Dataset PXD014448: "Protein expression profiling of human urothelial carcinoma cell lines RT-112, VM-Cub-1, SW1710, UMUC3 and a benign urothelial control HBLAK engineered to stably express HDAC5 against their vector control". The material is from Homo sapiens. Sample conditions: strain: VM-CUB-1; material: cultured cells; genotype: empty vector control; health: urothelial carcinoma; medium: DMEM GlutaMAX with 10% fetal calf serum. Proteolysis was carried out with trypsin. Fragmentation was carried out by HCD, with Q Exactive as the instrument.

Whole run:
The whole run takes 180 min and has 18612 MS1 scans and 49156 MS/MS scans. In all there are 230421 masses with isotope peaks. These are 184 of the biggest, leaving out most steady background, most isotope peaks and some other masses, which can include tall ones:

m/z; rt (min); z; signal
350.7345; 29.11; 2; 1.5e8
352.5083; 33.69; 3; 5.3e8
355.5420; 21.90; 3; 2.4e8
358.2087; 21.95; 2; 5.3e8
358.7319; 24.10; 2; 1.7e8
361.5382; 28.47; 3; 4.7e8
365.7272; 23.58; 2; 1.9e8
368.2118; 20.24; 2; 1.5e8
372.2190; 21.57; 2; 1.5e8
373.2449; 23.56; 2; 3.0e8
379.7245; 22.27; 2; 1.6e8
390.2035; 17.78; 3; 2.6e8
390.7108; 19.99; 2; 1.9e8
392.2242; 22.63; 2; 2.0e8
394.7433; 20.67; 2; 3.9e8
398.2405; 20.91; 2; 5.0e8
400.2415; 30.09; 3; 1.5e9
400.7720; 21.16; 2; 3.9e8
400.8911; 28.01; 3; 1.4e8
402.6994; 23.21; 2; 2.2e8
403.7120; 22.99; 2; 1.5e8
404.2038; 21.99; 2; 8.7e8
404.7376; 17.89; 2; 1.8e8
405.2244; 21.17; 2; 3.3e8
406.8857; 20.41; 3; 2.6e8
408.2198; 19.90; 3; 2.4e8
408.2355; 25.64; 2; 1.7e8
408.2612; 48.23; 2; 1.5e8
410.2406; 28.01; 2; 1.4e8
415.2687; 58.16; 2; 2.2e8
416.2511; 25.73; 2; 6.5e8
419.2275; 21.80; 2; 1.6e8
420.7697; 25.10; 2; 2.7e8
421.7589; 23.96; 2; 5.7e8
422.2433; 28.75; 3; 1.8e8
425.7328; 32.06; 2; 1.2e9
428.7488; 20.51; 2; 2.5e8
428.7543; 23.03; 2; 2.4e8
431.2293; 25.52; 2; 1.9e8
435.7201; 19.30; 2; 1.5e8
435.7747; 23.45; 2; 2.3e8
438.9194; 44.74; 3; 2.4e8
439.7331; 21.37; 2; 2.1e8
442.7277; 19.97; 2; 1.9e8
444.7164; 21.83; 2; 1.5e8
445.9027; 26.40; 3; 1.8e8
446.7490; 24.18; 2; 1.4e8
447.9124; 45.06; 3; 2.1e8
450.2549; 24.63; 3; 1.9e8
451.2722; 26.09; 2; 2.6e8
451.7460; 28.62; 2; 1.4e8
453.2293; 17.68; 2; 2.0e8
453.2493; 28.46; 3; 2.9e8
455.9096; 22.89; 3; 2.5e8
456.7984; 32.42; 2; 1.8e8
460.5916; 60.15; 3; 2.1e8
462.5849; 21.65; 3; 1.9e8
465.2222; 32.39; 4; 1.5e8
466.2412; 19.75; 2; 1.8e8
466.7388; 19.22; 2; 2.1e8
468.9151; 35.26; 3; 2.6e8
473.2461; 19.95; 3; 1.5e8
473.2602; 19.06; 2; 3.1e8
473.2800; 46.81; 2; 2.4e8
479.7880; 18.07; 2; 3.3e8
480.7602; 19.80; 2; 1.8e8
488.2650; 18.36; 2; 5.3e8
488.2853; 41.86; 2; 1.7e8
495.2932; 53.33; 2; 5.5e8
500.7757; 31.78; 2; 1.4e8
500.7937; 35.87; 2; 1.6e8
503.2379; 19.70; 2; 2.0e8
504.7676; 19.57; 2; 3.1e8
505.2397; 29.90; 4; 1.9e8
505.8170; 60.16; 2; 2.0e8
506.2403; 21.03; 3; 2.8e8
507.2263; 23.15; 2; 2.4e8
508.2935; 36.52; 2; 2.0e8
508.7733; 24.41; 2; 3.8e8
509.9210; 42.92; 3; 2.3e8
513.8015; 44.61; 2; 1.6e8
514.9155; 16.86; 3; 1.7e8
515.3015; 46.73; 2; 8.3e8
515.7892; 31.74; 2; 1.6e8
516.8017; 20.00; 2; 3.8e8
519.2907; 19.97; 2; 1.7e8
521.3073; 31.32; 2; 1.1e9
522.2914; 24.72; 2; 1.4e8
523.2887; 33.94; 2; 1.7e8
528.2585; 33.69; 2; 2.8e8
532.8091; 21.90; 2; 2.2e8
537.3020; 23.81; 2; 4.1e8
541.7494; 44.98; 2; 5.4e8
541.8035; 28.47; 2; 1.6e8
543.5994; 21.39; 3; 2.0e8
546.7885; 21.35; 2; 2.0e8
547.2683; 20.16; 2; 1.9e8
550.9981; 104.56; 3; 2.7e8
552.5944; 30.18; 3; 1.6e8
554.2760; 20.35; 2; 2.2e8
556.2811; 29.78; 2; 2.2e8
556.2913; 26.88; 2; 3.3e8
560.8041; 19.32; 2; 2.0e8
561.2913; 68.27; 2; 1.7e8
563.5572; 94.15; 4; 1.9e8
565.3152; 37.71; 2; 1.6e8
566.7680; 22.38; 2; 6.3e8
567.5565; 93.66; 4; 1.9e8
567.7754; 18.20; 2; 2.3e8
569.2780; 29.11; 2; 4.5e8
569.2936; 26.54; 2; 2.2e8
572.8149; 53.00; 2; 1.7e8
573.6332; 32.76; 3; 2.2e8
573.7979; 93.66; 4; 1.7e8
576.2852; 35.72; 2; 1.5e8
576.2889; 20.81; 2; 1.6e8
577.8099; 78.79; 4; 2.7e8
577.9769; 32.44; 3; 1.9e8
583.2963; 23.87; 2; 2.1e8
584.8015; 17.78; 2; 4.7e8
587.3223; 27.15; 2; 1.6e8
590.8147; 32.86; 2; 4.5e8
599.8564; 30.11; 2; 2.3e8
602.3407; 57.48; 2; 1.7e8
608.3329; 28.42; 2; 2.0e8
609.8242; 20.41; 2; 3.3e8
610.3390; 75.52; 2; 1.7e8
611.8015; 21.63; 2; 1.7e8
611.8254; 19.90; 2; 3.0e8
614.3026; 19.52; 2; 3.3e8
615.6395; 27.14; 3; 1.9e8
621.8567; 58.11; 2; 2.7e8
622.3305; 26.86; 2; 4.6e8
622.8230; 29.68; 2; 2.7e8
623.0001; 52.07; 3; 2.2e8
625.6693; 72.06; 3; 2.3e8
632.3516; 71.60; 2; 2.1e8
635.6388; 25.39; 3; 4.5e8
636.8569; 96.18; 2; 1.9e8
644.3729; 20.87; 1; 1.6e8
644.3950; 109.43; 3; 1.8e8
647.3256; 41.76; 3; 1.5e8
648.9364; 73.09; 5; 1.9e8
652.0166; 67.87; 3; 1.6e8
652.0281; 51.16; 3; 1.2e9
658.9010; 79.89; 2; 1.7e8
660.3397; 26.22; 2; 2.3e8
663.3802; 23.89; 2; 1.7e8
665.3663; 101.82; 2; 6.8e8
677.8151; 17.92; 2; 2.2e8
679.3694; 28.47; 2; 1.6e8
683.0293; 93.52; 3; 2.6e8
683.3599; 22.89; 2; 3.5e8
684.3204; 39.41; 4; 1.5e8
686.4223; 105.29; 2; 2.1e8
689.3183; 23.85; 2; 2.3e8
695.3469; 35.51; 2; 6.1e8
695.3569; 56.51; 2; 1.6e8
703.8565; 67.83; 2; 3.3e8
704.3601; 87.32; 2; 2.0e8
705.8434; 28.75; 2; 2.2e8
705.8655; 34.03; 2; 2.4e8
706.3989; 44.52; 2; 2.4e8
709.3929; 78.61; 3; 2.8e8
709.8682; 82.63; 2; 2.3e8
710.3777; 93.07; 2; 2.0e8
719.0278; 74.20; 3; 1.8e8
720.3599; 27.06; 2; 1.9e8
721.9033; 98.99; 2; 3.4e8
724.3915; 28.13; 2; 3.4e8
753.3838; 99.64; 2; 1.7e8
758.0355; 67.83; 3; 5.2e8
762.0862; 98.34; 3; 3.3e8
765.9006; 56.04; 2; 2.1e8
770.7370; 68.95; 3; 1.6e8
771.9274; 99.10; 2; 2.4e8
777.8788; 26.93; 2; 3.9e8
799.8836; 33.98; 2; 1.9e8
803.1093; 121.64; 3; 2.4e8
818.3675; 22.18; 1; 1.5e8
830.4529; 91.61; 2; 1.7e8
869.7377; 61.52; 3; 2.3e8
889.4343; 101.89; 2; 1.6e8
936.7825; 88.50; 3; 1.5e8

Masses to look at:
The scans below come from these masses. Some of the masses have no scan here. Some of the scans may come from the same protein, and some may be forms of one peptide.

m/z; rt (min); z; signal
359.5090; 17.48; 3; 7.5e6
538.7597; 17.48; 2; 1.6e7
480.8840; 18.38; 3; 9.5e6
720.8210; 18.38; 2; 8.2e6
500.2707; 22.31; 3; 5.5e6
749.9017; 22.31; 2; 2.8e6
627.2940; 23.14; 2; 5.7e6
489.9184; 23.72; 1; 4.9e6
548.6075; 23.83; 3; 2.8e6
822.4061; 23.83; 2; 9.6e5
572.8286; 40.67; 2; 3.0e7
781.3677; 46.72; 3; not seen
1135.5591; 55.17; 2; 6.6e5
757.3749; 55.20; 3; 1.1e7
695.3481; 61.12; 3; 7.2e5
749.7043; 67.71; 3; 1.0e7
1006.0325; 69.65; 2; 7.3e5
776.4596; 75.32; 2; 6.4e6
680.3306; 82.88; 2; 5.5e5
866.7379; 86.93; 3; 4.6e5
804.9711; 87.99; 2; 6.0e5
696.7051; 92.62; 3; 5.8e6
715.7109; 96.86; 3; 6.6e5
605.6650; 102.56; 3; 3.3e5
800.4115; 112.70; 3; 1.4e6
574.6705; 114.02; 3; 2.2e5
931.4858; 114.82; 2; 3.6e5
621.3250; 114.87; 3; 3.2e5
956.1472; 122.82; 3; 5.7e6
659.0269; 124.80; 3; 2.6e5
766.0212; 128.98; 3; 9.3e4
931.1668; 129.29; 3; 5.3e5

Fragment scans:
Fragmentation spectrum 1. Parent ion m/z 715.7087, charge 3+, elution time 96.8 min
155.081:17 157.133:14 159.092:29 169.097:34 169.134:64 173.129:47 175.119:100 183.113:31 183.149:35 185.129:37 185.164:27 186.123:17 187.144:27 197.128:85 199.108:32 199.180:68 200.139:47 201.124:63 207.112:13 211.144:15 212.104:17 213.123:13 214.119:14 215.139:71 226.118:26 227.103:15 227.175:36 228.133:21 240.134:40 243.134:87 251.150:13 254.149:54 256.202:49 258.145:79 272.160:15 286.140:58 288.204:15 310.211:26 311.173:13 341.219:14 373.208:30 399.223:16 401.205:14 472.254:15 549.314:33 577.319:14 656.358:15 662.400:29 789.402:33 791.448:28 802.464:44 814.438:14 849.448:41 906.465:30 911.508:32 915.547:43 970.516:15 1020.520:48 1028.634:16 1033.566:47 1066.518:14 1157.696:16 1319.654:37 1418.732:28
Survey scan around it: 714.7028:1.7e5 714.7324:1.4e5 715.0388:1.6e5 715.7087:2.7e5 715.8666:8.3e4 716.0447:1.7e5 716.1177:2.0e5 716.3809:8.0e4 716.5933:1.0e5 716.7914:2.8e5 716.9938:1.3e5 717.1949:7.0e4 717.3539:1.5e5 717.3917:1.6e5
Potential peptides:
1. (cam)-VELEAKVDALNDEINFLR 0.75
2. something unlisted 0.25
Protein: Keratin, type II cytoskeletal 7 (KRT7, P08729) (or a close relative), if the peptide is right
Fragment assignments: 175.119 [y(1)], 258.145 [a(2)], 286.140 [b(2)], 288.204 [y(2)], 399.223 [b(3)], 549.314 [y(4)], 662.400 [y(5)], 791.448 [y(6)], 906.465 [y(7)], 1020.520 [y(8)], 1319.654 [y(11)], 1418.732 [y(12)]

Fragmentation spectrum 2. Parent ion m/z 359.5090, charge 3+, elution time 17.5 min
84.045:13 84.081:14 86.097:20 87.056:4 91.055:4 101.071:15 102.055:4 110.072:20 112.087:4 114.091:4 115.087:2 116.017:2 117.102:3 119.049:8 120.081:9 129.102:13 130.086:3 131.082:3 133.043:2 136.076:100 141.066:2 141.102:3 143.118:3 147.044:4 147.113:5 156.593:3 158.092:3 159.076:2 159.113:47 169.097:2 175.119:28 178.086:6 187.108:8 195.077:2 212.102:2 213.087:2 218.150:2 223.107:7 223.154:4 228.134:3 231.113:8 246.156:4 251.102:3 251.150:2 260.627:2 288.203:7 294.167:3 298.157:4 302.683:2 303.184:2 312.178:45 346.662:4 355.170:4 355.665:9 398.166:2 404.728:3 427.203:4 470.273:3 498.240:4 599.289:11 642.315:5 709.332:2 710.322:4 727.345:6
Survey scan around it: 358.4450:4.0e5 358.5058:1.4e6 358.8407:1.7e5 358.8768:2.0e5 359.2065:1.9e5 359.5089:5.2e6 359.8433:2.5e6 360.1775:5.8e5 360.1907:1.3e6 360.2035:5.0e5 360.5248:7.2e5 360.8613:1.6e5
Potential peptides:
1. YSVQTADHR 0.99
Protein: Fascin (FSCN1, Q16658)
Fragment assignments: 84.045 [immonium Q-17], 101.071 [immonium Q], 110.072 [immonium H], 112.087 [immonium R-17], 136.076 [immonium Y], 156.593 [y(2)^2], 158.092 [y(1)-17], 159.113 [int SV-28], 169.097 [int SV-18], 175.119 [y(1)], 187.108 [int SV], 223.107 [a(2)], 228.134 [int VQ], 251.102 [b(2)], 294.167 [y(2)-18], 312.178 [y(2)], 355.170 [y(6)-18^2], 355.665 [y(6)-17^2], 427.203 [y(3)], 498.240 [y(4)], 599.289 [y(5)], 709.332 [y(6)-18], 710.322 [y(6)-17], 727.345 [y(6)]

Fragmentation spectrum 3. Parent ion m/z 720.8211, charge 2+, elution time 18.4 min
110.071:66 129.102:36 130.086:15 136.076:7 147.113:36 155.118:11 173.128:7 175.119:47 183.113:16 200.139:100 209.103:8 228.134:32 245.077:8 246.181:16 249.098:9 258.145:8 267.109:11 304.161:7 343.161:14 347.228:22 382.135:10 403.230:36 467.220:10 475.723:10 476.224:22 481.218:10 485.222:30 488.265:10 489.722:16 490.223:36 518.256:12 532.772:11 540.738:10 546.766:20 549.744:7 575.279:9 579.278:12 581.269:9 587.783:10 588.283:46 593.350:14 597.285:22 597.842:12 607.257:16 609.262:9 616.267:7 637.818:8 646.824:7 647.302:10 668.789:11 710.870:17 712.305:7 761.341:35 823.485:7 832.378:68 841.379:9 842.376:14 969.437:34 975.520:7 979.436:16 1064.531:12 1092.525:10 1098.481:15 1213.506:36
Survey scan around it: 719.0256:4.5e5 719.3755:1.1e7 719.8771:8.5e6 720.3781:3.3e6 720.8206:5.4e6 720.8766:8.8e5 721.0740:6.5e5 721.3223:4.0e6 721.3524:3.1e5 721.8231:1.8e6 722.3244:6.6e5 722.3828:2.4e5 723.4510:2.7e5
Potential peptides:
1. NIDEHANEDVER 0.99
Protein: Ras-related protein Rab-10 (RAB10, P61026)
Fragment assignments: 110.071 [immonium H], 175.119 [y(1)], 200.139 [a(2)], 209.103 [int HA], 228.134 [b(2)], 245.077 [int DE], 249.098 [int EH-18], 267.109 [int EH], 304.161 [y(2)], 343.161 [b(3)], 382.135 [int DEH], 403.230 [y(3)], 485.222 [y(8)^2], 518.256 [y(4)], 540.738 [y(9)-18^2], 549.744 [y(9)^2], 581.269 [a(5)], 607.257 [y(10)^2], 609.262 [b(5)], 647.302 [y(5)], 712.305 [precursor-17^2], 761.341 [y(6)], 832.378 [y(7)], 969.437 [y(8)], 1098.481 [y(9)], 1213.506 [y(10)]

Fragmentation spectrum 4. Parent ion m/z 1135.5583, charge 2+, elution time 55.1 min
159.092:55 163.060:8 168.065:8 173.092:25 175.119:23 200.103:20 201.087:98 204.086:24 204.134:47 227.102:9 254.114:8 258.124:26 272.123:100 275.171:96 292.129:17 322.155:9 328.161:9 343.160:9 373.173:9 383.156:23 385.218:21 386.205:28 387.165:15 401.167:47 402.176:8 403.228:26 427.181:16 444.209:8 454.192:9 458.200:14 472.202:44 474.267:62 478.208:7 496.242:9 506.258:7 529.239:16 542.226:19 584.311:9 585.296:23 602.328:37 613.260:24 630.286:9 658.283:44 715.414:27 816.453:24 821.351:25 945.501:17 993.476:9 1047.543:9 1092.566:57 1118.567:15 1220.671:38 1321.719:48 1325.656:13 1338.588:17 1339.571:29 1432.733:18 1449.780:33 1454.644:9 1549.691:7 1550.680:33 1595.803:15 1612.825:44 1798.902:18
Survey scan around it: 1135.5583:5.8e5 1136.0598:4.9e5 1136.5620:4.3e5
Potential peptides:
1. AEAEAWYQTKFETLQAQAGK 0.99
Protein: Keratin, type II cytoskeletal 7 (KRT7, P08729) (or a close relative)
Fragment assignments: 159.092 [immonium W], 173.092 [a(2)], 200.103 [int QA], 201.087 [b(2)], 204.134 [y(2)], 254.114 [b(3)-18], 258.124 [int AW], 272.123 [b(3)], 275.171 [y(3)], 292.129 [int YQ], 328.161 [int QAQ], 373.173 [a(4)], 383.156 [b(4)-18], 385.218 [y(4)-18], 386.205 [y(4)-17], 387.165 [int EAW], 401.167 [b(4)], 403.228 [y(4)], 444.209 [a(5)], 454.192 [b(5)-18], 458.200 [int AEAW], 472.202 [b(5)], 474.267 [y(5)], 478.208 [int WYQ], 506.258 [int TKFE], 585.296 [y(6)-17], 602.328 [y(6)], 630.286 [a(6)], 658.283 [b(6)], 715.414 [y(7)], 816.453 [y(8)], 821.351 [b(7)], 945.501 [y(9)], 1092.566 [y(10)], 1220.671 [y(11)], 1321.719 [y(12)], 1432.733 [y(13)-17], 1449.780 [y(13)], 1454.644 [b(12)], 1595.803 [y(14)-17], 1612.825 [y(14)], 1798.902 [y(15)]

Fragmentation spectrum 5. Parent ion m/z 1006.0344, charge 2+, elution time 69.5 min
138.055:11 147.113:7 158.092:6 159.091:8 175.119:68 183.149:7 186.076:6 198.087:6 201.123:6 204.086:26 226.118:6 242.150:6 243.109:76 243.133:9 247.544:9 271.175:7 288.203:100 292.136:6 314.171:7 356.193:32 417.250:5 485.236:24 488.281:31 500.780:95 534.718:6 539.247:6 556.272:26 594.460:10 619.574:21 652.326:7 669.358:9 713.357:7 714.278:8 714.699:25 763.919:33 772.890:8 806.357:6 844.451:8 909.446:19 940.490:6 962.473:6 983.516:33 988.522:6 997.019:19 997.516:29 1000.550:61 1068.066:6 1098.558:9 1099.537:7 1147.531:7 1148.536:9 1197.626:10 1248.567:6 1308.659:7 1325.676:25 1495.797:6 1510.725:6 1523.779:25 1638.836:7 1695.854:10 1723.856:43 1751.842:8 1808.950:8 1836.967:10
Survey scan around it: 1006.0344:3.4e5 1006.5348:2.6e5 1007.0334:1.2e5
Potential peptides:
1. (cam)-GQLEALQVDGGRLEAELR 0.70
2. something unlisted 0.30
Protein: Keratin, type II cytoskeletal 7 (KRT7, P08729) (or a close relative), if the peptide is right
Fragment assignments: 158.092 [y(1)-17], 175.119 [y(1)], 242.150 [int QL], 243.109 [b(2)], 243.133 [int LE], 271.175 [y(2)-17], 288.203 [y(2)], 314.171 [int LEA], 356.193 [b(3)], 417.250 [y(3)], 485.236 [b(4)], 488.281 [y(4)], 500.780 [y(9)^2], 539.247 [b(5)-17], 556.272 [b(5)], 652.326 [b(6)-17], 669.358 [b(6)], 763.919 [y(14)^2], 940.490 [y(17)-17^2], 997.019 [precursor-18^2], 997.516 [precursor-17^2], 1000.550 [y(9)], 1098.558 [y(10)-17], 1197.626 [y(11)-17], 1325.676 [y(12)-17], 1495.797 [a(14)], 1523.779 [b(14)], 1638.836 [y(15)-17], 1723.856 [b(16)]

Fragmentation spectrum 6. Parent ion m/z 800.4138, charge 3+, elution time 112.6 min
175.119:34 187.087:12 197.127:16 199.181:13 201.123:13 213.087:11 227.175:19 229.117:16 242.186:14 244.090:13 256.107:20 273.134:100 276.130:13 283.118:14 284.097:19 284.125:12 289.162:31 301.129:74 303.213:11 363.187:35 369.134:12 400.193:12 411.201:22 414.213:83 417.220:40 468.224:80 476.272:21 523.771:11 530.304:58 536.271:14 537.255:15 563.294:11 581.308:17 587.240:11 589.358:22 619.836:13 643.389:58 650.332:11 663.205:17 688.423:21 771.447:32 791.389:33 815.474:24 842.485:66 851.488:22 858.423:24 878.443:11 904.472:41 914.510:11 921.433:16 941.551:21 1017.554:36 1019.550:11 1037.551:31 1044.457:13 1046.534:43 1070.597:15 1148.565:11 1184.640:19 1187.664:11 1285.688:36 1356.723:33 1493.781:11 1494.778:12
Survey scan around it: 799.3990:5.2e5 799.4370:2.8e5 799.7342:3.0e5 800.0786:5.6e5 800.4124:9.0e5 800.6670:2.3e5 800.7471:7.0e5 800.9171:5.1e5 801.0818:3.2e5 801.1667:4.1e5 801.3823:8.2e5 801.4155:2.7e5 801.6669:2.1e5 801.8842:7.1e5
Potential peptides:
1. NWLLFAC(cam)HATNEVAQLIQGGR picked at isotope +1 0.90
Fragment assignments: 175.119 [y(1)], 199.181 [int LL-28], 201.123 [int EV-28], 227.175 [int LL], 229.117 [int EV], 273.134 [a(2)], 283.118 [b(2)-18], 289.162 [y(3)], 301.129 [b(2)], 369.134 [int AC(cam)H], 400.193 [y(4)-17], 414.213 [b(3)], 417.220 [y(4)], 530.304 [y(5)], 643.389 [y(6)], 771.447 [y(7)], 842.485 [y(8)], 941.551 [y(9)], 1046.534 [b(18)-18^2], 1070.597 [y(10)], 1184.640 [y(11)], 1285.688 [y(12)], 1356.723 [y(13)], 1493.781 [y(14)], 1494.778 [y(14) isotope]

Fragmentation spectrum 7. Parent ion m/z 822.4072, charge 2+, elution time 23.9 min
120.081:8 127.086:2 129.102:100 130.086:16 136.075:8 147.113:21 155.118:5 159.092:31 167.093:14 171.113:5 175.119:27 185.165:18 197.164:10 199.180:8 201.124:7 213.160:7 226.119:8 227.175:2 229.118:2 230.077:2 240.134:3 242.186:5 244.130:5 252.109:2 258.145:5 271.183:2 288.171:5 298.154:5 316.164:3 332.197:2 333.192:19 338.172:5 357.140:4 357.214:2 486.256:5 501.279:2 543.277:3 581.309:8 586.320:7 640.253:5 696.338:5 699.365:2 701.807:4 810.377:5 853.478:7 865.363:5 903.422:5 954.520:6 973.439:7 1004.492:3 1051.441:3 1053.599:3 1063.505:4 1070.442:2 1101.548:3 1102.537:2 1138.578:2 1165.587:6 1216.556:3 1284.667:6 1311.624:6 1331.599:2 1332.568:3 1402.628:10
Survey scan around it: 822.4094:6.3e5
Potential peptides:
1. KIADDKYNDTFWK 0.99
Protein: Endoplasmin (HSP90B1, P14625)
Fragment assignments: 120.081 [immonium F], 129.102 [y(1)-18], 130.086 [y(1)-17], 136.075 [immonium Y], 147.113 [y(1)], 159.092 [immonium W], 242.186 [b(2)], 316.164 [y(2)-17], 333.192 [y(2)], 543.277 [b(5)], 581.309 [y(4)], 696.338 [y(5)], 810.377 [y(6)], 973.439 [y(7)], 1063.505 [b(9)], 1101.548 [y(8)], 1216.556 [y(9)], 1311.624 [b(11)], 1331.599 [y(10)], 1402.628 [y(11)]

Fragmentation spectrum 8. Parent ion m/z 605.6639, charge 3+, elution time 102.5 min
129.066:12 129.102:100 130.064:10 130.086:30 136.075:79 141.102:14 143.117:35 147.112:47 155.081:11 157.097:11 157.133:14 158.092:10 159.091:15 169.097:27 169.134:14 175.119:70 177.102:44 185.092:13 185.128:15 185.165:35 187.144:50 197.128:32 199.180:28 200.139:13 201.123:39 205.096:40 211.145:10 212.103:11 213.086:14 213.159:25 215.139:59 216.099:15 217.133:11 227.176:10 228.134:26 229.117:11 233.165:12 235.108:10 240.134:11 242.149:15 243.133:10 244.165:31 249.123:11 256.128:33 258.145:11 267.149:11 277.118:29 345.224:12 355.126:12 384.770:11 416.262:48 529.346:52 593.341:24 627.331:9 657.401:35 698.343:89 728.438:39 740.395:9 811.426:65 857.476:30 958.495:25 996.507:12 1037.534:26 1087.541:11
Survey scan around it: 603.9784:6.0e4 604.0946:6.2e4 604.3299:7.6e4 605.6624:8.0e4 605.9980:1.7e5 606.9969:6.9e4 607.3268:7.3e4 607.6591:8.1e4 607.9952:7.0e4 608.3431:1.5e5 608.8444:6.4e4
Potential peptides:
1. (ac)-SSRLPDIFEAQIAGLR 0.60
2. something unlisted 0.40
Protein: Keratin, type II cytoskeletal 7 (KRT7, P08729) (or a close relative), if the peptide is right
Fragment assignments: 158.092 [y(1)-17], 175.119 [y(1)], 242.149 [int IAG], 345.224 [y(3)], 416.262 [y(4)], 529.346 [y(5)], 657.401 [y(6)], 698.343 [b(6)], 728.438 [y(7)], 811.426 [b(7)], 857.476 [y(8)], 958.495 [b(8)], 1087.541 [b(9)]

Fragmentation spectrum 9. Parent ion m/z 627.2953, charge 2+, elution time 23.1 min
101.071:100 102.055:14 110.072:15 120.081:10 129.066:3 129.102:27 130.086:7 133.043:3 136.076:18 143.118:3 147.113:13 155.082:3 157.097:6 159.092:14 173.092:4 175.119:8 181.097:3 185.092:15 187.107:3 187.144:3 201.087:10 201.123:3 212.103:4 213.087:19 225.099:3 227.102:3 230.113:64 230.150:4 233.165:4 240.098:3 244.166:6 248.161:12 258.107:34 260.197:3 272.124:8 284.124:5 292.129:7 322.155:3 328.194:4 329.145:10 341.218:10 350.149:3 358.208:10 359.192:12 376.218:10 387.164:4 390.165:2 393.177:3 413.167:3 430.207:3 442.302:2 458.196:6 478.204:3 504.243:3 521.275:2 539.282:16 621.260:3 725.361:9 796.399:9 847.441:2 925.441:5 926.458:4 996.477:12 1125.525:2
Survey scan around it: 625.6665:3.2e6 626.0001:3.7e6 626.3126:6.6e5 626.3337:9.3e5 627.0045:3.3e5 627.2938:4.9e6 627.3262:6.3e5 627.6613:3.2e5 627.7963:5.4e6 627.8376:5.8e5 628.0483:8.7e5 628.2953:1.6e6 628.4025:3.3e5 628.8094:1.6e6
Potential peptides:
1. (cam)-AEAEAWYQTK 0.85
2. something unlisted 0.15
Protein: Keratin, type II cytoskeletal 7 (KRT7, P08729) (or a close relative)
Fragment assignments: 101.071 [a(1)], 102.055 [immonium E], 129.066 [b(1)], 129.102 [y(1)-18], 130.086 [y(1)-17], 136.076 [immonium Y], 147.113 [y(1)], 159.092 [immonium W], 173.092 [int EA-28], 201.087 [int EA], 230.113 [a(2)], 230.150 [y(2)-18], 240.098 [b(2)-18], 248.161 [y(2)], 258.107 [b(2)], 272.124 [int AEA], 292.129 [int YQ], 322.155 [int WY-28], 329.145 [b(3)], 350.149 [int WY], 358.208 [y(3)-18], 359.192 [y(3)-17], 376.218 [y(3)], 387.164 [int EAW], 393.177 [int YQT], 478.204 [int WYQ], 521.275 [y(4)-18], 539.282 [y(4)], 725.361 [y(5)], 796.399 [y(6)], 925.441 [y(7)], 996.477 [y(8)], 1125.525 [y(9)]

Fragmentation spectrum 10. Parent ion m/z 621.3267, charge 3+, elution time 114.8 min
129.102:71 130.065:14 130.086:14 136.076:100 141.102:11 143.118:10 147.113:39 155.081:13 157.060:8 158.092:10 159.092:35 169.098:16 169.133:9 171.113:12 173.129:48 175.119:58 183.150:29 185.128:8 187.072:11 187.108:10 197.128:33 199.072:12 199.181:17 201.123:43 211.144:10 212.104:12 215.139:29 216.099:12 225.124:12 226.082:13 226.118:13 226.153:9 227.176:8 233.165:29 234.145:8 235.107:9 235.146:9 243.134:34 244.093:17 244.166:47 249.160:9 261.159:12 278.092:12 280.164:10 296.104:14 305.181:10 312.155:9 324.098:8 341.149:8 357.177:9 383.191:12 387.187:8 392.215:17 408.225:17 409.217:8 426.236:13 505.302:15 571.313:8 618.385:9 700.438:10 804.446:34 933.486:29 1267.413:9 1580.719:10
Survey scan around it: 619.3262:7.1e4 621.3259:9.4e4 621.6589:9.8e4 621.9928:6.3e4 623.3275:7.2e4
Potential peptides:
1. ENPLSQFLEGEILSASK 0.99
Protein: Cyclic GMP-AMP synthase (CGAS, Q8N884)
Fragment assignments: 129.102 [y(1)-18], 130.086 [y(1)-17], 147.113 [y(1)], 216.099 [a(2)], 226.082 [b(2)-18], 234.145 [y(2)], 244.093 [b(2)], 305.181 [y(3)], 341.149 [b(3)], 392.215 [y(4)], 505.302 [y(5)], 618.385 [y(6)], 804.446 [y(8)], 933.486 [y(9)]

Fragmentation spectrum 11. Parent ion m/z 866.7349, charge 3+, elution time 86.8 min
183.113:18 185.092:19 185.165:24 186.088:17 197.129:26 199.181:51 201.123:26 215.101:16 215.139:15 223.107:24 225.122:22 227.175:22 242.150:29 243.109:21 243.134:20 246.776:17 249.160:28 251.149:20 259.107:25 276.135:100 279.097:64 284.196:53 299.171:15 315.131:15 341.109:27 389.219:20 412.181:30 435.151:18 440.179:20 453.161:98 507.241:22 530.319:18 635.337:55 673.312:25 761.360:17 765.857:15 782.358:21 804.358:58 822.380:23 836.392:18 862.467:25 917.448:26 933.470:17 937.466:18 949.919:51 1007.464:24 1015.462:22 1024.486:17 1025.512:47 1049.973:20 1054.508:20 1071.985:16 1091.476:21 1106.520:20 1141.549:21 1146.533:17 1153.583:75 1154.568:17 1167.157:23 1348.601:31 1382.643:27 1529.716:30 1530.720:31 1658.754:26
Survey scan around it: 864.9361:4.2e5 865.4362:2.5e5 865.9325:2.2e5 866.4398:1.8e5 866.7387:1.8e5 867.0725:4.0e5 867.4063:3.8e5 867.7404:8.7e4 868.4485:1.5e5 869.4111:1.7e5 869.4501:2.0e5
Potential peptides:
1. SSYDVFQLEFNDGAYNIKDSTGK 0.90
Protein: Fascin (FSCN1, Q16658)
Fragment assignments: 389.219 [int FQL], 435.151 [b(4)-18], 453.161 [b(4)], 507.241 [y(5)], 635.337 [y(6)], 862.467 [y(8)], 1015.462 [y(18)-17^2], 1025.512 [y(9)], 1153.583 [y(11)], 1382.643 [y(13)], 1529.716 [y(14)], 1530.720 [y(14) isotope], 1658.754 [y(15)]

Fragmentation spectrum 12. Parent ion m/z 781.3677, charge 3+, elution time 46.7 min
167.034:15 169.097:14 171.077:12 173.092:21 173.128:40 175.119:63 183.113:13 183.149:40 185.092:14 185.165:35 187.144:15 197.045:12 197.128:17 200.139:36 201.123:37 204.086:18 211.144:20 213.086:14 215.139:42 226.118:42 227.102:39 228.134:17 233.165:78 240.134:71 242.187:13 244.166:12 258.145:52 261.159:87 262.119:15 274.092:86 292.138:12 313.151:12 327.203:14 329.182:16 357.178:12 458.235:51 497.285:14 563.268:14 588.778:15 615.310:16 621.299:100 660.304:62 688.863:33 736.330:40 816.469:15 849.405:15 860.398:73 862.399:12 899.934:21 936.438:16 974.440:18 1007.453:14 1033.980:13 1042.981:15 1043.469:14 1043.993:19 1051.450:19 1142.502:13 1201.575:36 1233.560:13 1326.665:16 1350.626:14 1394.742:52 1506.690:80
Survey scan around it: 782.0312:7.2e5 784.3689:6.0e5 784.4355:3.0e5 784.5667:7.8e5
Potential peptides:
1. ASVATDGPHPSGLTDSLDYPGER 0.90
Protein: GDNF-inducible zinc finger protein 1 (GZF1, Q9H116)
Fragment assignments: 175.119 [y(1)], 240.134 [b(3)-18], 258.145 [b(3)], 292.138 [int GPH], 329.182 [b(4)], 458.235 [y(4)], 621.299 [y(5)], 736.330 [y(6)], 849.405 [y(7)], 862.399 [y(16)-17^2], 936.438 [y(8)], 1007.453 [y(19)^2], 1033.980 [y(20)-18^2], 1042.981 [y(20)^2], 1051.450 [y(9)], 1506.690 [y(14)]

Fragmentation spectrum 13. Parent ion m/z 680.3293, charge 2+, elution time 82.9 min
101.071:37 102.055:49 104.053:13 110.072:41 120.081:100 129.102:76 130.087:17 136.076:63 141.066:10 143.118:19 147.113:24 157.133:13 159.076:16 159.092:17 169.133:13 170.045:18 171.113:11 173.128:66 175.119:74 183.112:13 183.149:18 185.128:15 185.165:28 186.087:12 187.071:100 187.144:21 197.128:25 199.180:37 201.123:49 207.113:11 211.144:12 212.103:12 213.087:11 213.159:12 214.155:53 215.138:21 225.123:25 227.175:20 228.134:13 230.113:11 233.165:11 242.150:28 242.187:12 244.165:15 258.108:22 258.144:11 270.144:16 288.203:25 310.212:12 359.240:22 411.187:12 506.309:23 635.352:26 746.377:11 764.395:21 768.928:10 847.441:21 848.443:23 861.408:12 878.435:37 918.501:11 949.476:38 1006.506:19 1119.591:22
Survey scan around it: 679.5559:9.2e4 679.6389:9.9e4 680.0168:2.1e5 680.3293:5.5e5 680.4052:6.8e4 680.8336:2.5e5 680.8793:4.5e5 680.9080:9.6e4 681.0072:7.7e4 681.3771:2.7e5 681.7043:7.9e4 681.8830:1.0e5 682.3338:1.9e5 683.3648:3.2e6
Potential peptides:
1. (pyro)-QLGEANEEFALR 0.99
Protein: Lipid droplet-regulating VLDL assembly factor AUP1 (AUP1, Q9Y679)
Fragment assignments: 101.071 [immonium Q], 102.055 [immonium E], 120.081 [immonium F], 175.119 [y(1)], 197.128 [a(2)], 207.113 [b(2)-18], 225.123 [b(2)], 258.108 [int GEA], 288.203 [y(2)], 359.240 [y(3)], 411.187 [b(4)], 506.309 [y(4)], 635.352 [y(5)], 746.377 [y(6)-18], 764.395 [y(6)], 861.408 [y(7)-17], 878.435 [y(7)], 949.476 [y(8)]

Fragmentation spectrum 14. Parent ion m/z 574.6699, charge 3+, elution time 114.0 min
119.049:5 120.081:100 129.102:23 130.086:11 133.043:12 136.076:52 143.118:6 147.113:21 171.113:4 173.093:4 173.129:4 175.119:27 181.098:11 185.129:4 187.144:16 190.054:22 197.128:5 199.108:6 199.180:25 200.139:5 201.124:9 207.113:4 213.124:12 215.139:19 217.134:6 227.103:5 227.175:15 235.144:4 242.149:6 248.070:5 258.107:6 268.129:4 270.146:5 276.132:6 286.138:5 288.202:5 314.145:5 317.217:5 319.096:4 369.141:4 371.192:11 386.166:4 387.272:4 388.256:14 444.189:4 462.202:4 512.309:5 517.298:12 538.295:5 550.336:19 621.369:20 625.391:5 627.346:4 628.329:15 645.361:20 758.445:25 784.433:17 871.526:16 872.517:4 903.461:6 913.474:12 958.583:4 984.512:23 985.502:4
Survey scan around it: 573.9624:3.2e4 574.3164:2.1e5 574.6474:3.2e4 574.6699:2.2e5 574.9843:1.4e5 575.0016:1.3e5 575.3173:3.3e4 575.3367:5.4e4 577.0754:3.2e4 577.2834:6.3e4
Potential peptides:
1. IISPTLLAEYAYVLR 0.99
Protein: tRNA (guanine-N(7)-)-methyltransferase (METTL1, Q9UBP6)
Fragment assignments: 136.076 [immonium Y], 175.119 [y(1)], 199.180 [a(2)], 227.175 [b(2)], 268.129 [int SPT-18], 286.138 [int SPT], 288.202 [y(2)], 387.272 [y(3)], 512.309 [b(5)], 550.336 [y(4)], 621.369 [y(5)], 625.391 [b(6)], 784.433 [y(6)], 913.474 [y(7)], 984.512 [y(8)]
Likely co-fragmented peptide: ITSC(cam)IFQLLQEAGIK (3+, m/z 574.32): 147.113 [y(1)], 215.139 [b(2)], 317.217 [y(3)], 388.256 [y(4)], 462.202 [b(4)], 517.298 [y(5)], 645.361 [y(6)], 758.445 [y(7)], 871.526 [y(8)]

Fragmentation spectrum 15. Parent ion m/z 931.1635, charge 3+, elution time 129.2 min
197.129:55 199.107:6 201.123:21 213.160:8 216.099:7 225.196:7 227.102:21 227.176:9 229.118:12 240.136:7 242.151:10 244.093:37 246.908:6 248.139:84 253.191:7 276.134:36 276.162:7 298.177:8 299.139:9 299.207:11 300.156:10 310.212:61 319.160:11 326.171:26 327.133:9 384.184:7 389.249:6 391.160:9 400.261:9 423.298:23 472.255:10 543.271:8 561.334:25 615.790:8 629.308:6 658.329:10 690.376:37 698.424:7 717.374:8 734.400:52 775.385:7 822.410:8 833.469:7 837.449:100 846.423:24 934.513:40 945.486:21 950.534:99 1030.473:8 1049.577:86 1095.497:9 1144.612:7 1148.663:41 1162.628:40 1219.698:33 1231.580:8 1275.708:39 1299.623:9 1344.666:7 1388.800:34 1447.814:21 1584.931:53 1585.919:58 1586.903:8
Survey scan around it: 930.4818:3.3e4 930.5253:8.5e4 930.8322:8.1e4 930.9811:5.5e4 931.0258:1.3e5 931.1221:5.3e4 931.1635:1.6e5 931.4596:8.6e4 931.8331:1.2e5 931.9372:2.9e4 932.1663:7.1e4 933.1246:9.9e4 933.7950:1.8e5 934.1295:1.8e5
Potential peptides:
1. IKEDEDDK(cm)TVLDLAVVLFETATLR 0.20
2. IK(cm)EDEDDKTVLDLAVVLFETATLR 0.15
3. something unlisted 0.65
Positional isomers that this scan does not fully resolve.
Protein: Endoplasmin (HSP90B1, P14625), if the peptide is right
Fragment assignments under the best match: 300.156 [int DLA], 389.249 [y(3)], 561.334 [y(5)], 690.376 [y(6)], 822.410 [b(14)^2], 837.449 [y(7)], 950.534 [y(8)], 1144.612 [y(20)-18^2], 1148.663 [y(10)], 1219.698 [y(11)], 1231.580 [b(10)], 1344.666 [b(11)], 1447.814 [y(13)]

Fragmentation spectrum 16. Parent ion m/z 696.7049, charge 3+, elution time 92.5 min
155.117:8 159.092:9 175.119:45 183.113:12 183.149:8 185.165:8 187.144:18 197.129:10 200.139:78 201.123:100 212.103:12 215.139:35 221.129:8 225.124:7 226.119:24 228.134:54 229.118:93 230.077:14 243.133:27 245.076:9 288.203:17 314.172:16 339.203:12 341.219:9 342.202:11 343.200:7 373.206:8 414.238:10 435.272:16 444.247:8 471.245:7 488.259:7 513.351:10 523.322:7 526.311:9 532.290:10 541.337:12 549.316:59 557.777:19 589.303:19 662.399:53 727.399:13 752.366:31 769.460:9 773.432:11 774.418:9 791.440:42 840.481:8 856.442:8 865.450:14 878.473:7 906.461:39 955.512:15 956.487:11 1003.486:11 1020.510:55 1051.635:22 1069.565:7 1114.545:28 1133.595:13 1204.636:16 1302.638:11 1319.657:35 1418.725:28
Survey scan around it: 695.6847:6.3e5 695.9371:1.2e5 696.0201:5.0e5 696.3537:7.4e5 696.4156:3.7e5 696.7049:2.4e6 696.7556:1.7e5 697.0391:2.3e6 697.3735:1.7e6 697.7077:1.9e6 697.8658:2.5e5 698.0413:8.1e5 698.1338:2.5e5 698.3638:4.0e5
Potential peptides:
1. VELEAKVDALNDEINFLR 0.99
Protein: Keratin, type II cytoskeletal 7 (KRT7, P08729) (or a close relative)
Fragment assignments: 175.119 [y(1)], 200.139 [int AK], 201.123 [a(2)], 215.139 [int EL-28], 225.124 [int EL-18], 228.134 [int LN], 229.118 [b(2)], 230.077 [int ND], 243.133 [int EL], 245.076 [int DE], 288.203 [y(2)], 314.172 [int LEA], 342.202 [b(3)], 343.200 [int KVD], 435.272 [y(3)], 471.245 [b(4)], 532.290 [y(4)-17], 549.316 [y(4)], 662.399 [y(5)], 773.432 [y(6)-18], 774.418 [y(6)-17], 791.440 [y(6)], 906.461 [y(7)], 955.512 [b(9)], 1003.486 [y(8)-17], 1020.510 [y(8)], 1133.595 [y(9)], 1204.636 [y(10)], 1302.638 [y(11)-17], 1319.657 [y(11)], 1418.725 [y(12)]

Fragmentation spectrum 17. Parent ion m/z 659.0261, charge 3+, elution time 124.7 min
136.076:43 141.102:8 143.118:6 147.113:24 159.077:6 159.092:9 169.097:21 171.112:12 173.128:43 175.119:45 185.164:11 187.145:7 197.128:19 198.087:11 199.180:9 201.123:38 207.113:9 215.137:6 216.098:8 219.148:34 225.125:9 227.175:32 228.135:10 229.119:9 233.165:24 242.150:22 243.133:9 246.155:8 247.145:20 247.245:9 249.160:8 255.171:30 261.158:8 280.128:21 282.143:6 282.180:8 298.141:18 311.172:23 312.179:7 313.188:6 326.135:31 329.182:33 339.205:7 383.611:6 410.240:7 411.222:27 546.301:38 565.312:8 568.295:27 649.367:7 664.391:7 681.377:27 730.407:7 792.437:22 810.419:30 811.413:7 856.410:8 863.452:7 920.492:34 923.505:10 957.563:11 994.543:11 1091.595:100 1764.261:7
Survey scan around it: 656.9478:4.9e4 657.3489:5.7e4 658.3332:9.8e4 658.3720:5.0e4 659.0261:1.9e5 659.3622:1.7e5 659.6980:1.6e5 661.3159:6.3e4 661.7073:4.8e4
Potential peptides: no reliable match

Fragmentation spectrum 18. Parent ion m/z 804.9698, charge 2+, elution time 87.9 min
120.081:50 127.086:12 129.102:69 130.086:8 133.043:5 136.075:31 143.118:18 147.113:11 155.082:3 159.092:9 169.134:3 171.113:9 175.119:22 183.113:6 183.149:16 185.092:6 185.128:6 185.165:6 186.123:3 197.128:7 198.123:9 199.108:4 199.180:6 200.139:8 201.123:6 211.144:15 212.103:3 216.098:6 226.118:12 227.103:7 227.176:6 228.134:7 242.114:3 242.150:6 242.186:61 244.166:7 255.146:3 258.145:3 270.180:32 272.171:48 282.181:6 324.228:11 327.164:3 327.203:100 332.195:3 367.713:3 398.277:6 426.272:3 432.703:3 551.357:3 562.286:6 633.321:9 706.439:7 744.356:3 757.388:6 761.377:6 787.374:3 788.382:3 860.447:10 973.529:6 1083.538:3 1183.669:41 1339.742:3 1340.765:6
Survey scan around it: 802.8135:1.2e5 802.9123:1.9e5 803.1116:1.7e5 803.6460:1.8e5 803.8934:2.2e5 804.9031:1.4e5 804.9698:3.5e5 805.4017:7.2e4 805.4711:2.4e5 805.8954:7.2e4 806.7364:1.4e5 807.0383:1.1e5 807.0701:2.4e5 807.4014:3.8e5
Potential peptides:
1. (cam)-VLGVPIIVQASQAEK 0.75
2. something unlisted 0.25
Protein: RNA-binding protein 39 (RBM39, Q14498), if the peptide is right
Fragment assignments: 129.102 [a(1)], 130.086 [y(1)-17], 143.118 [int LG-28], 147.113 [y(1)], 169.134 [int VP-28], 171.113 [int LG], 183.149 [int PI-28], 197.128 [int VP], 199.180 [int II-28], 200.139 [int VQ-28], 211.144 [int PI], 216.098 [int SQ], 227.176 [int II], 228.134 [int VQ], 242.186 [a(2)], 258.145 [y(2)-18], 270.180 [b(2)], 324.228 [int PII], 327.203 [b(3)], 398.277 [a(4)], 426.272 [b(4)], 551.357 [int PIIVQ], 562.286 [y(5)], 633.321 [y(6)], 744.356 [y(7)-17], 761.377 [y(7)], 860.447 [y(8)], 973.529 [y(9)], 1183.669 [y(11)], 1339.742 [y(13)]

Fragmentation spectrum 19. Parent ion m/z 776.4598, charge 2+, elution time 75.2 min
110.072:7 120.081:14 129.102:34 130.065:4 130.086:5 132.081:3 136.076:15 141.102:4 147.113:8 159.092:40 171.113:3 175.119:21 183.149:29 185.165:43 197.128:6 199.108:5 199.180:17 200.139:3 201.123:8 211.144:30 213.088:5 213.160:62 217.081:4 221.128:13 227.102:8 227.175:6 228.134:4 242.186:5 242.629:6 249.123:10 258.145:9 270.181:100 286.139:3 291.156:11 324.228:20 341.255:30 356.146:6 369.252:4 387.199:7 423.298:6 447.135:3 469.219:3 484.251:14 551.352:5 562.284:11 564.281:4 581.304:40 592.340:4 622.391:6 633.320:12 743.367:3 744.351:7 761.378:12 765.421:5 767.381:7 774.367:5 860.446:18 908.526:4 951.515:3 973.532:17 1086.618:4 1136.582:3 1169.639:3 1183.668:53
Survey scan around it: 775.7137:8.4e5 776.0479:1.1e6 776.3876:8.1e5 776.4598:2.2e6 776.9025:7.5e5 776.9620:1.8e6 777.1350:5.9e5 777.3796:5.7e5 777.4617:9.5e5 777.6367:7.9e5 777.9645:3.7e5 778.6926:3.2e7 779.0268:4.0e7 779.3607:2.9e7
Potential peptides:
1. VLGVPIIVQASQAEK 0.99
Protein: RNA-binding protein 39 (RBM39, Q14498)
Fragment assignments: 129.102 [y(1)-18], 130.086 [y(1)-17], 147.113 [y(1)], 171.113 [int LG], 183.149 [int PI-28], 185.165 [a(2)], 197.128 [int VP], 199.180 [int II-28], 200.139 [int VQ-28], 211.144 [int PI], 213.160 [b(2)], 227.175 [int II], 228.134 [int VQ], 242.186 [a(3)], 258.145 [y(2)-18], 270.181 [b(3)], 324.228 [int PII], 341.255 [a(4)], 369.252 [b(4)], 423.298 [int VPII], 551.352 [int PIIVQ], 562.284 [y(5)], 592.340 [y(11)^2], 622.391 [int PIIVQA], 633.320 [y(6)], 743.367 [y(7)-18], 744.351 [y(7)-17], 761.378 [y(7)], 860.446 [y(8)], 973.532 [y(9)], 1086.618 [y(10)], 1183.668 [y(11)]

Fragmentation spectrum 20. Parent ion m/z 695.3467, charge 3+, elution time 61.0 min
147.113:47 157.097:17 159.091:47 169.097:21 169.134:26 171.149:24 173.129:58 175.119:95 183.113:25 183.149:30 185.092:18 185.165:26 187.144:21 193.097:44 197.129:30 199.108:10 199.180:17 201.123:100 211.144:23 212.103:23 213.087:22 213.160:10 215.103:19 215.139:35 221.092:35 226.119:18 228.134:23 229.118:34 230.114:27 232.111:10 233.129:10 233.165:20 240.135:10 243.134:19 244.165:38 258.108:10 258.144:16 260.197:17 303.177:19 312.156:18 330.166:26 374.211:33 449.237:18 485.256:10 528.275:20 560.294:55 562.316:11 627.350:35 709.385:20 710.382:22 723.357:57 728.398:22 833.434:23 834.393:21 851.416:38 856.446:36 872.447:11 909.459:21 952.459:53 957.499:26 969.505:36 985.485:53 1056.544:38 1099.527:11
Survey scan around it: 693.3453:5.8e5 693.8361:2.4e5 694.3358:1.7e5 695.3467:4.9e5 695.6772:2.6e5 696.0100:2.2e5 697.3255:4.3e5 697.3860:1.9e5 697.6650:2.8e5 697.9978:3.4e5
Potential peptides:
1. IREEVTQEFTQYWAQR 0.99
Protein: Kinesin-like protein KIF20B (KIF20B, Q96Q89)
Fragment assignments: 159.091 [immonium W], 175.119 [y(1)], 303.177 [y(2)], 312.156 [int EVT-18], 330.166 [int EVT], 374.211 [y(3)], 528.275 [b(4)], 560.294 [y(4)], 627.350 [b(5)], 710.382 [b(6)-18], 723.357 [y(5)], 728.398 [b(6)], 834.393 [y(6)-17], 851.416 [y(6)], 856.446 [b(7)], 952.459 [y(7)], 957.499 [a(8)], 985.485 [b(8)], 1099.527 [y(8)]

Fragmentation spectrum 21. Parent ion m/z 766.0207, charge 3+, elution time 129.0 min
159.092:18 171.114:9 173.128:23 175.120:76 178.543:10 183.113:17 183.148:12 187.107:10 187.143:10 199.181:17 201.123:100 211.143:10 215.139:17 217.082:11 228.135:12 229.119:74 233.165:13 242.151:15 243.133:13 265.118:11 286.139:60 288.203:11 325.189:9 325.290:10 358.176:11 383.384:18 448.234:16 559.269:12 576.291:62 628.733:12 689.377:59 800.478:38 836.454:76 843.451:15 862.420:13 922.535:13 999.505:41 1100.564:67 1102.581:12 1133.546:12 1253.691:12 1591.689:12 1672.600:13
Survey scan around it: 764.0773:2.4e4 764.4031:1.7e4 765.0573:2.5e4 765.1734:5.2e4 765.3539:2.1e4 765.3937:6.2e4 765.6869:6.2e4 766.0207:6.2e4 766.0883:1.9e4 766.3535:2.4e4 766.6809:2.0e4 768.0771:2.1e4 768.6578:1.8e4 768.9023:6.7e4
Potential peptides:
1. DLGLC(cam)FDNC(cam)VTYFLQC(cam)LR picked at isotope +2 0.95
Protein: Cyclic GMP-AMP synthase (CGAS, Q8N884)
Fragment assignments: 171.114 [int LG], 175.120 [y(1)], 201.123 [a(2)], 229.119 [b(2)], 242.151 [int LQ], 265.118 [int TY], 286.139 [b(3)], 288.203 [y(2)], 448.234 [y(3)], 559.269 [y(4)-17], 576.291 [y(4)], 689.377 [y(5)], 836.454 [y(6)], 999.505 [y(7)], 1100.564 [y(8)]

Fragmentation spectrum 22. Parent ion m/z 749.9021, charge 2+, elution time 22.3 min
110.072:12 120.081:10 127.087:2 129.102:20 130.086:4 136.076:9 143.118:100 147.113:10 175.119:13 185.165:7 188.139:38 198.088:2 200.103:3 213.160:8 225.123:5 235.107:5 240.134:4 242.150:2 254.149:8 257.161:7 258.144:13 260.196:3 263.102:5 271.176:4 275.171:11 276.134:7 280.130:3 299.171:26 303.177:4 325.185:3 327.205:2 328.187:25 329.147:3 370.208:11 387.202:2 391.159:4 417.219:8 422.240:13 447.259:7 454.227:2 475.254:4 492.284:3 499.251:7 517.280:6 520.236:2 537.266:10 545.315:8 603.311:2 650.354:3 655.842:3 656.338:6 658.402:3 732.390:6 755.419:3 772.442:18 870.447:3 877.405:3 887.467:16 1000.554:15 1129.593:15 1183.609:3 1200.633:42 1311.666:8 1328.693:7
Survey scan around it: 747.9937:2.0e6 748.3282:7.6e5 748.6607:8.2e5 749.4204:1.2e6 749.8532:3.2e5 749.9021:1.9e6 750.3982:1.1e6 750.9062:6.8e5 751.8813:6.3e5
Potential peptides:
1. (cam)-LQAEIDNIKNQR 0.85
2. something unlisted 0.15
Protein: Keratin, type II cytoskeletal 7 (KRT7, P08729) (or a close relative)
Fragment assignments: 143.118 [a(1)], 175.119 [y(1)], 200.103 [int QA], 271.176 [a(2)], 299.171 [b(2)], 303.177 [y(2)], 329.147 [int QAE], 370.208 [b(3)], 417.219 [y(3)], 499.251 [b(4)], 545.315 [y(4)], 655.842 [y(11)-18^2], 656.338 [y(11)-17^2], 658.402 [y(5)], 755.419 [y(6)-17], 772.442 [y(6)], 870.447 [y(7)-17], 887.467 [y(7)], 1000.554 [y(8)], 1129.593 [y(9)], 1183.609 [y(10)-17], 1200.633 [y(10)], 1311.666 [y(11)-17], 1328.693 [y(11)]

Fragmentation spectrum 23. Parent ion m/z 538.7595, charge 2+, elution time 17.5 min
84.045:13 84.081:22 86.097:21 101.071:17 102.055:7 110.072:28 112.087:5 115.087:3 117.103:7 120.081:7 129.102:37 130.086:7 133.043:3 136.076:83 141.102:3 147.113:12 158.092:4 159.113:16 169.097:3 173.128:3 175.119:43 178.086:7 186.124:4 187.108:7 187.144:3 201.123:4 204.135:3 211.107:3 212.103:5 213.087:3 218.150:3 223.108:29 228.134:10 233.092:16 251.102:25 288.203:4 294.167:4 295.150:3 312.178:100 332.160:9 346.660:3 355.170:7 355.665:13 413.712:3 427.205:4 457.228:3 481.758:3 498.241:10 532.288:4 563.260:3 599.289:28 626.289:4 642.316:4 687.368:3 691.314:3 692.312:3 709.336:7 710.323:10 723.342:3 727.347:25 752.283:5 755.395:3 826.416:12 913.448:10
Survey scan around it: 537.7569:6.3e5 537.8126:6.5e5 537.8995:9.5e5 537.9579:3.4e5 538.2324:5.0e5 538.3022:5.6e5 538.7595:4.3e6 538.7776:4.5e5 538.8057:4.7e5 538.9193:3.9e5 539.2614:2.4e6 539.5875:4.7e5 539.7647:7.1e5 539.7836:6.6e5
Same neutral mass as scan 2, in a different charge state and at about the same time. Recurring here: that scan's b(2), y(1), y(2), y(3), y(4), y(5) and y(6).
Potential peptides:
1. YSVQTADHR 0.99
Protein: Fascin (FSCN1, Q16658)
Fragment assignments: 84.045 [immonium Q-17], 101.071 [immonium Q], 110.072 [immonium H], 112.087 [immonium R-17], 136.076 [immonium Y], 158.092 [y(1)-17], 159.113 [int SV-28], 169.097 [int SV-18], 175.119 [y(1)], 187.108 [int SV], 223.108 [a(2)], 228.134 [int VQ], 233.092 [b(2)-18], 251.102 [b(2)], 294.167 [y(2)-18], 295.150 [y(2)-17], 312.178 [y(2)], 332.160 [b(3)-18], 355.170 [y(6)-18^2], 355.665 [y(6)-17^2], 413.712 [y(7)^2], 427.205 [y(3)], 457.228 [y(8)^2], 498.241 [y(4)], 599.289 [y(5)], 709.336 [y(6)-18], 710.323 [y(6)-17], 727.347 [y(6)], 826.416 [y(7)], 913.448 [y(8)]

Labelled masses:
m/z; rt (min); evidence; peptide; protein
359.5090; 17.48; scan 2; YSVQTADHR; FSCN1
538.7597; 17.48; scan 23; YSVQTADHR; FSCN1
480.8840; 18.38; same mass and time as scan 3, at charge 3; NIDEHANEDVER; RAB10
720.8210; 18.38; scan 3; NIDEHANEDVER; RAB10
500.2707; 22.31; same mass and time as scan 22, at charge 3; (cam)-LQAEIDNIKNQR; KRT7 (or a close relative)
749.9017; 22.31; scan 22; (cam)-LQAEIDNIKNQR; KRT7 (or a close relative)
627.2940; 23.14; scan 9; (cam)-AEAEAWYQTK; KRT7 (or a close relative)
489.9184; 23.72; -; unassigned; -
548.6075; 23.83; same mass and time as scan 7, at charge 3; KIADDKYNDTFWK; HSP90B1
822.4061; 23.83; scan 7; KIADDKYNDTFWK; HSP90B1
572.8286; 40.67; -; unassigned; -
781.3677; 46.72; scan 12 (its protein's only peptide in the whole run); ASVATDGPHPSGLTDSLDYPGER; GZF1 (rests on one peptide)
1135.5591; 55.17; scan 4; AEAEAWYQTKFETLQAQAGK; KRT7 (or a close relative)
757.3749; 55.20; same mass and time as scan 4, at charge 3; AEAEAWYQTKFETLQAQAGK; KRT7 (or a close relative)
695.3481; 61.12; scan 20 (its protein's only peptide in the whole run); IREEVTQEFTQYWAQR; KIF20B (rests on one peptide)
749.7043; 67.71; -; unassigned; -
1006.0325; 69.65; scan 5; (cam)-GQLEALQVDGGRLEAELR (uncertain); KRT7 (or a close relative), if the peptide is right
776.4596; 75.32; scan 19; VLGVPIIVQASQAEK; RBM39
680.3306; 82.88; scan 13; (pyro)-QLGEANEEFALR; AUP1
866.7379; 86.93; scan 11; SSYDVFQLEFNDGAYNIKDSTGK; FSCN1
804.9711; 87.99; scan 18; (cam)-VLGVPIIVQASQAEK (uncertain); RBM39, if the peptide is right
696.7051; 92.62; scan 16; VELEAKVDALNDEINFLR; KRT7 (or a close relative)
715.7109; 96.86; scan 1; (cam)-VELEAKVDALNDEINFLR (uncertain); KRT7 (or a close relative), if the peptide is right
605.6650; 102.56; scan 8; (ac)-SSRLPDIFEAQIAGLR (uncertain); KRT7 (or a close relative), if the peptide is right
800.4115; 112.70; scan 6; NWLLFAC(cam)HATNEVAQLIQGGR picked at isotope +1; -
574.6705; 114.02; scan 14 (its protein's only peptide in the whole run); IISPTLLAEYAYVLR; METTL1 (rests on one peptide)
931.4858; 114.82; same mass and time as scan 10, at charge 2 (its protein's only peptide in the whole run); ENPLSQFLEGEILSASK; CGAS (rests on one peptide)
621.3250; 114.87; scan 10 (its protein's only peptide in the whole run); ENPLSQFLEGEILSASK; CGAS (rests on one peptide)
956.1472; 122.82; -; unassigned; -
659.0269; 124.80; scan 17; unassigned; -
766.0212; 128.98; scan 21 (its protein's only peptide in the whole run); DLGLC(cam)FDNC(cam)VTYFLQC(cam)LR picked at isotope +2; CGAS (rests on one peptide)
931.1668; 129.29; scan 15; IKEDEDDK(cm)TVLDLAVVLFETATLR (only a guess); HSP90B1, if the peptide is right

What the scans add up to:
- Scans 2, 11 and 23: 2 peptides of Fascin (FSCN1, Q16658). These scans cover residues 186-194 and 409-431 of its 493 residues.
- Scans 4, 9, 16 and 22: 4 peptides of Keratin, type II cytoskeletal 7 (KRT7, P08729). These scans cover residues 209-226, 277-296 and 318-329 of its 469 residues. 1 of the peptides could also come from a close relative. Scans 1, 5 and 8 may belong here too.
- Scans 10 and 21: 2 peptides of Cyclic GMP-AMP synthase (CGAS, Q8N884). These scans cover residues 259-275 and 459-476 of its 522 residues.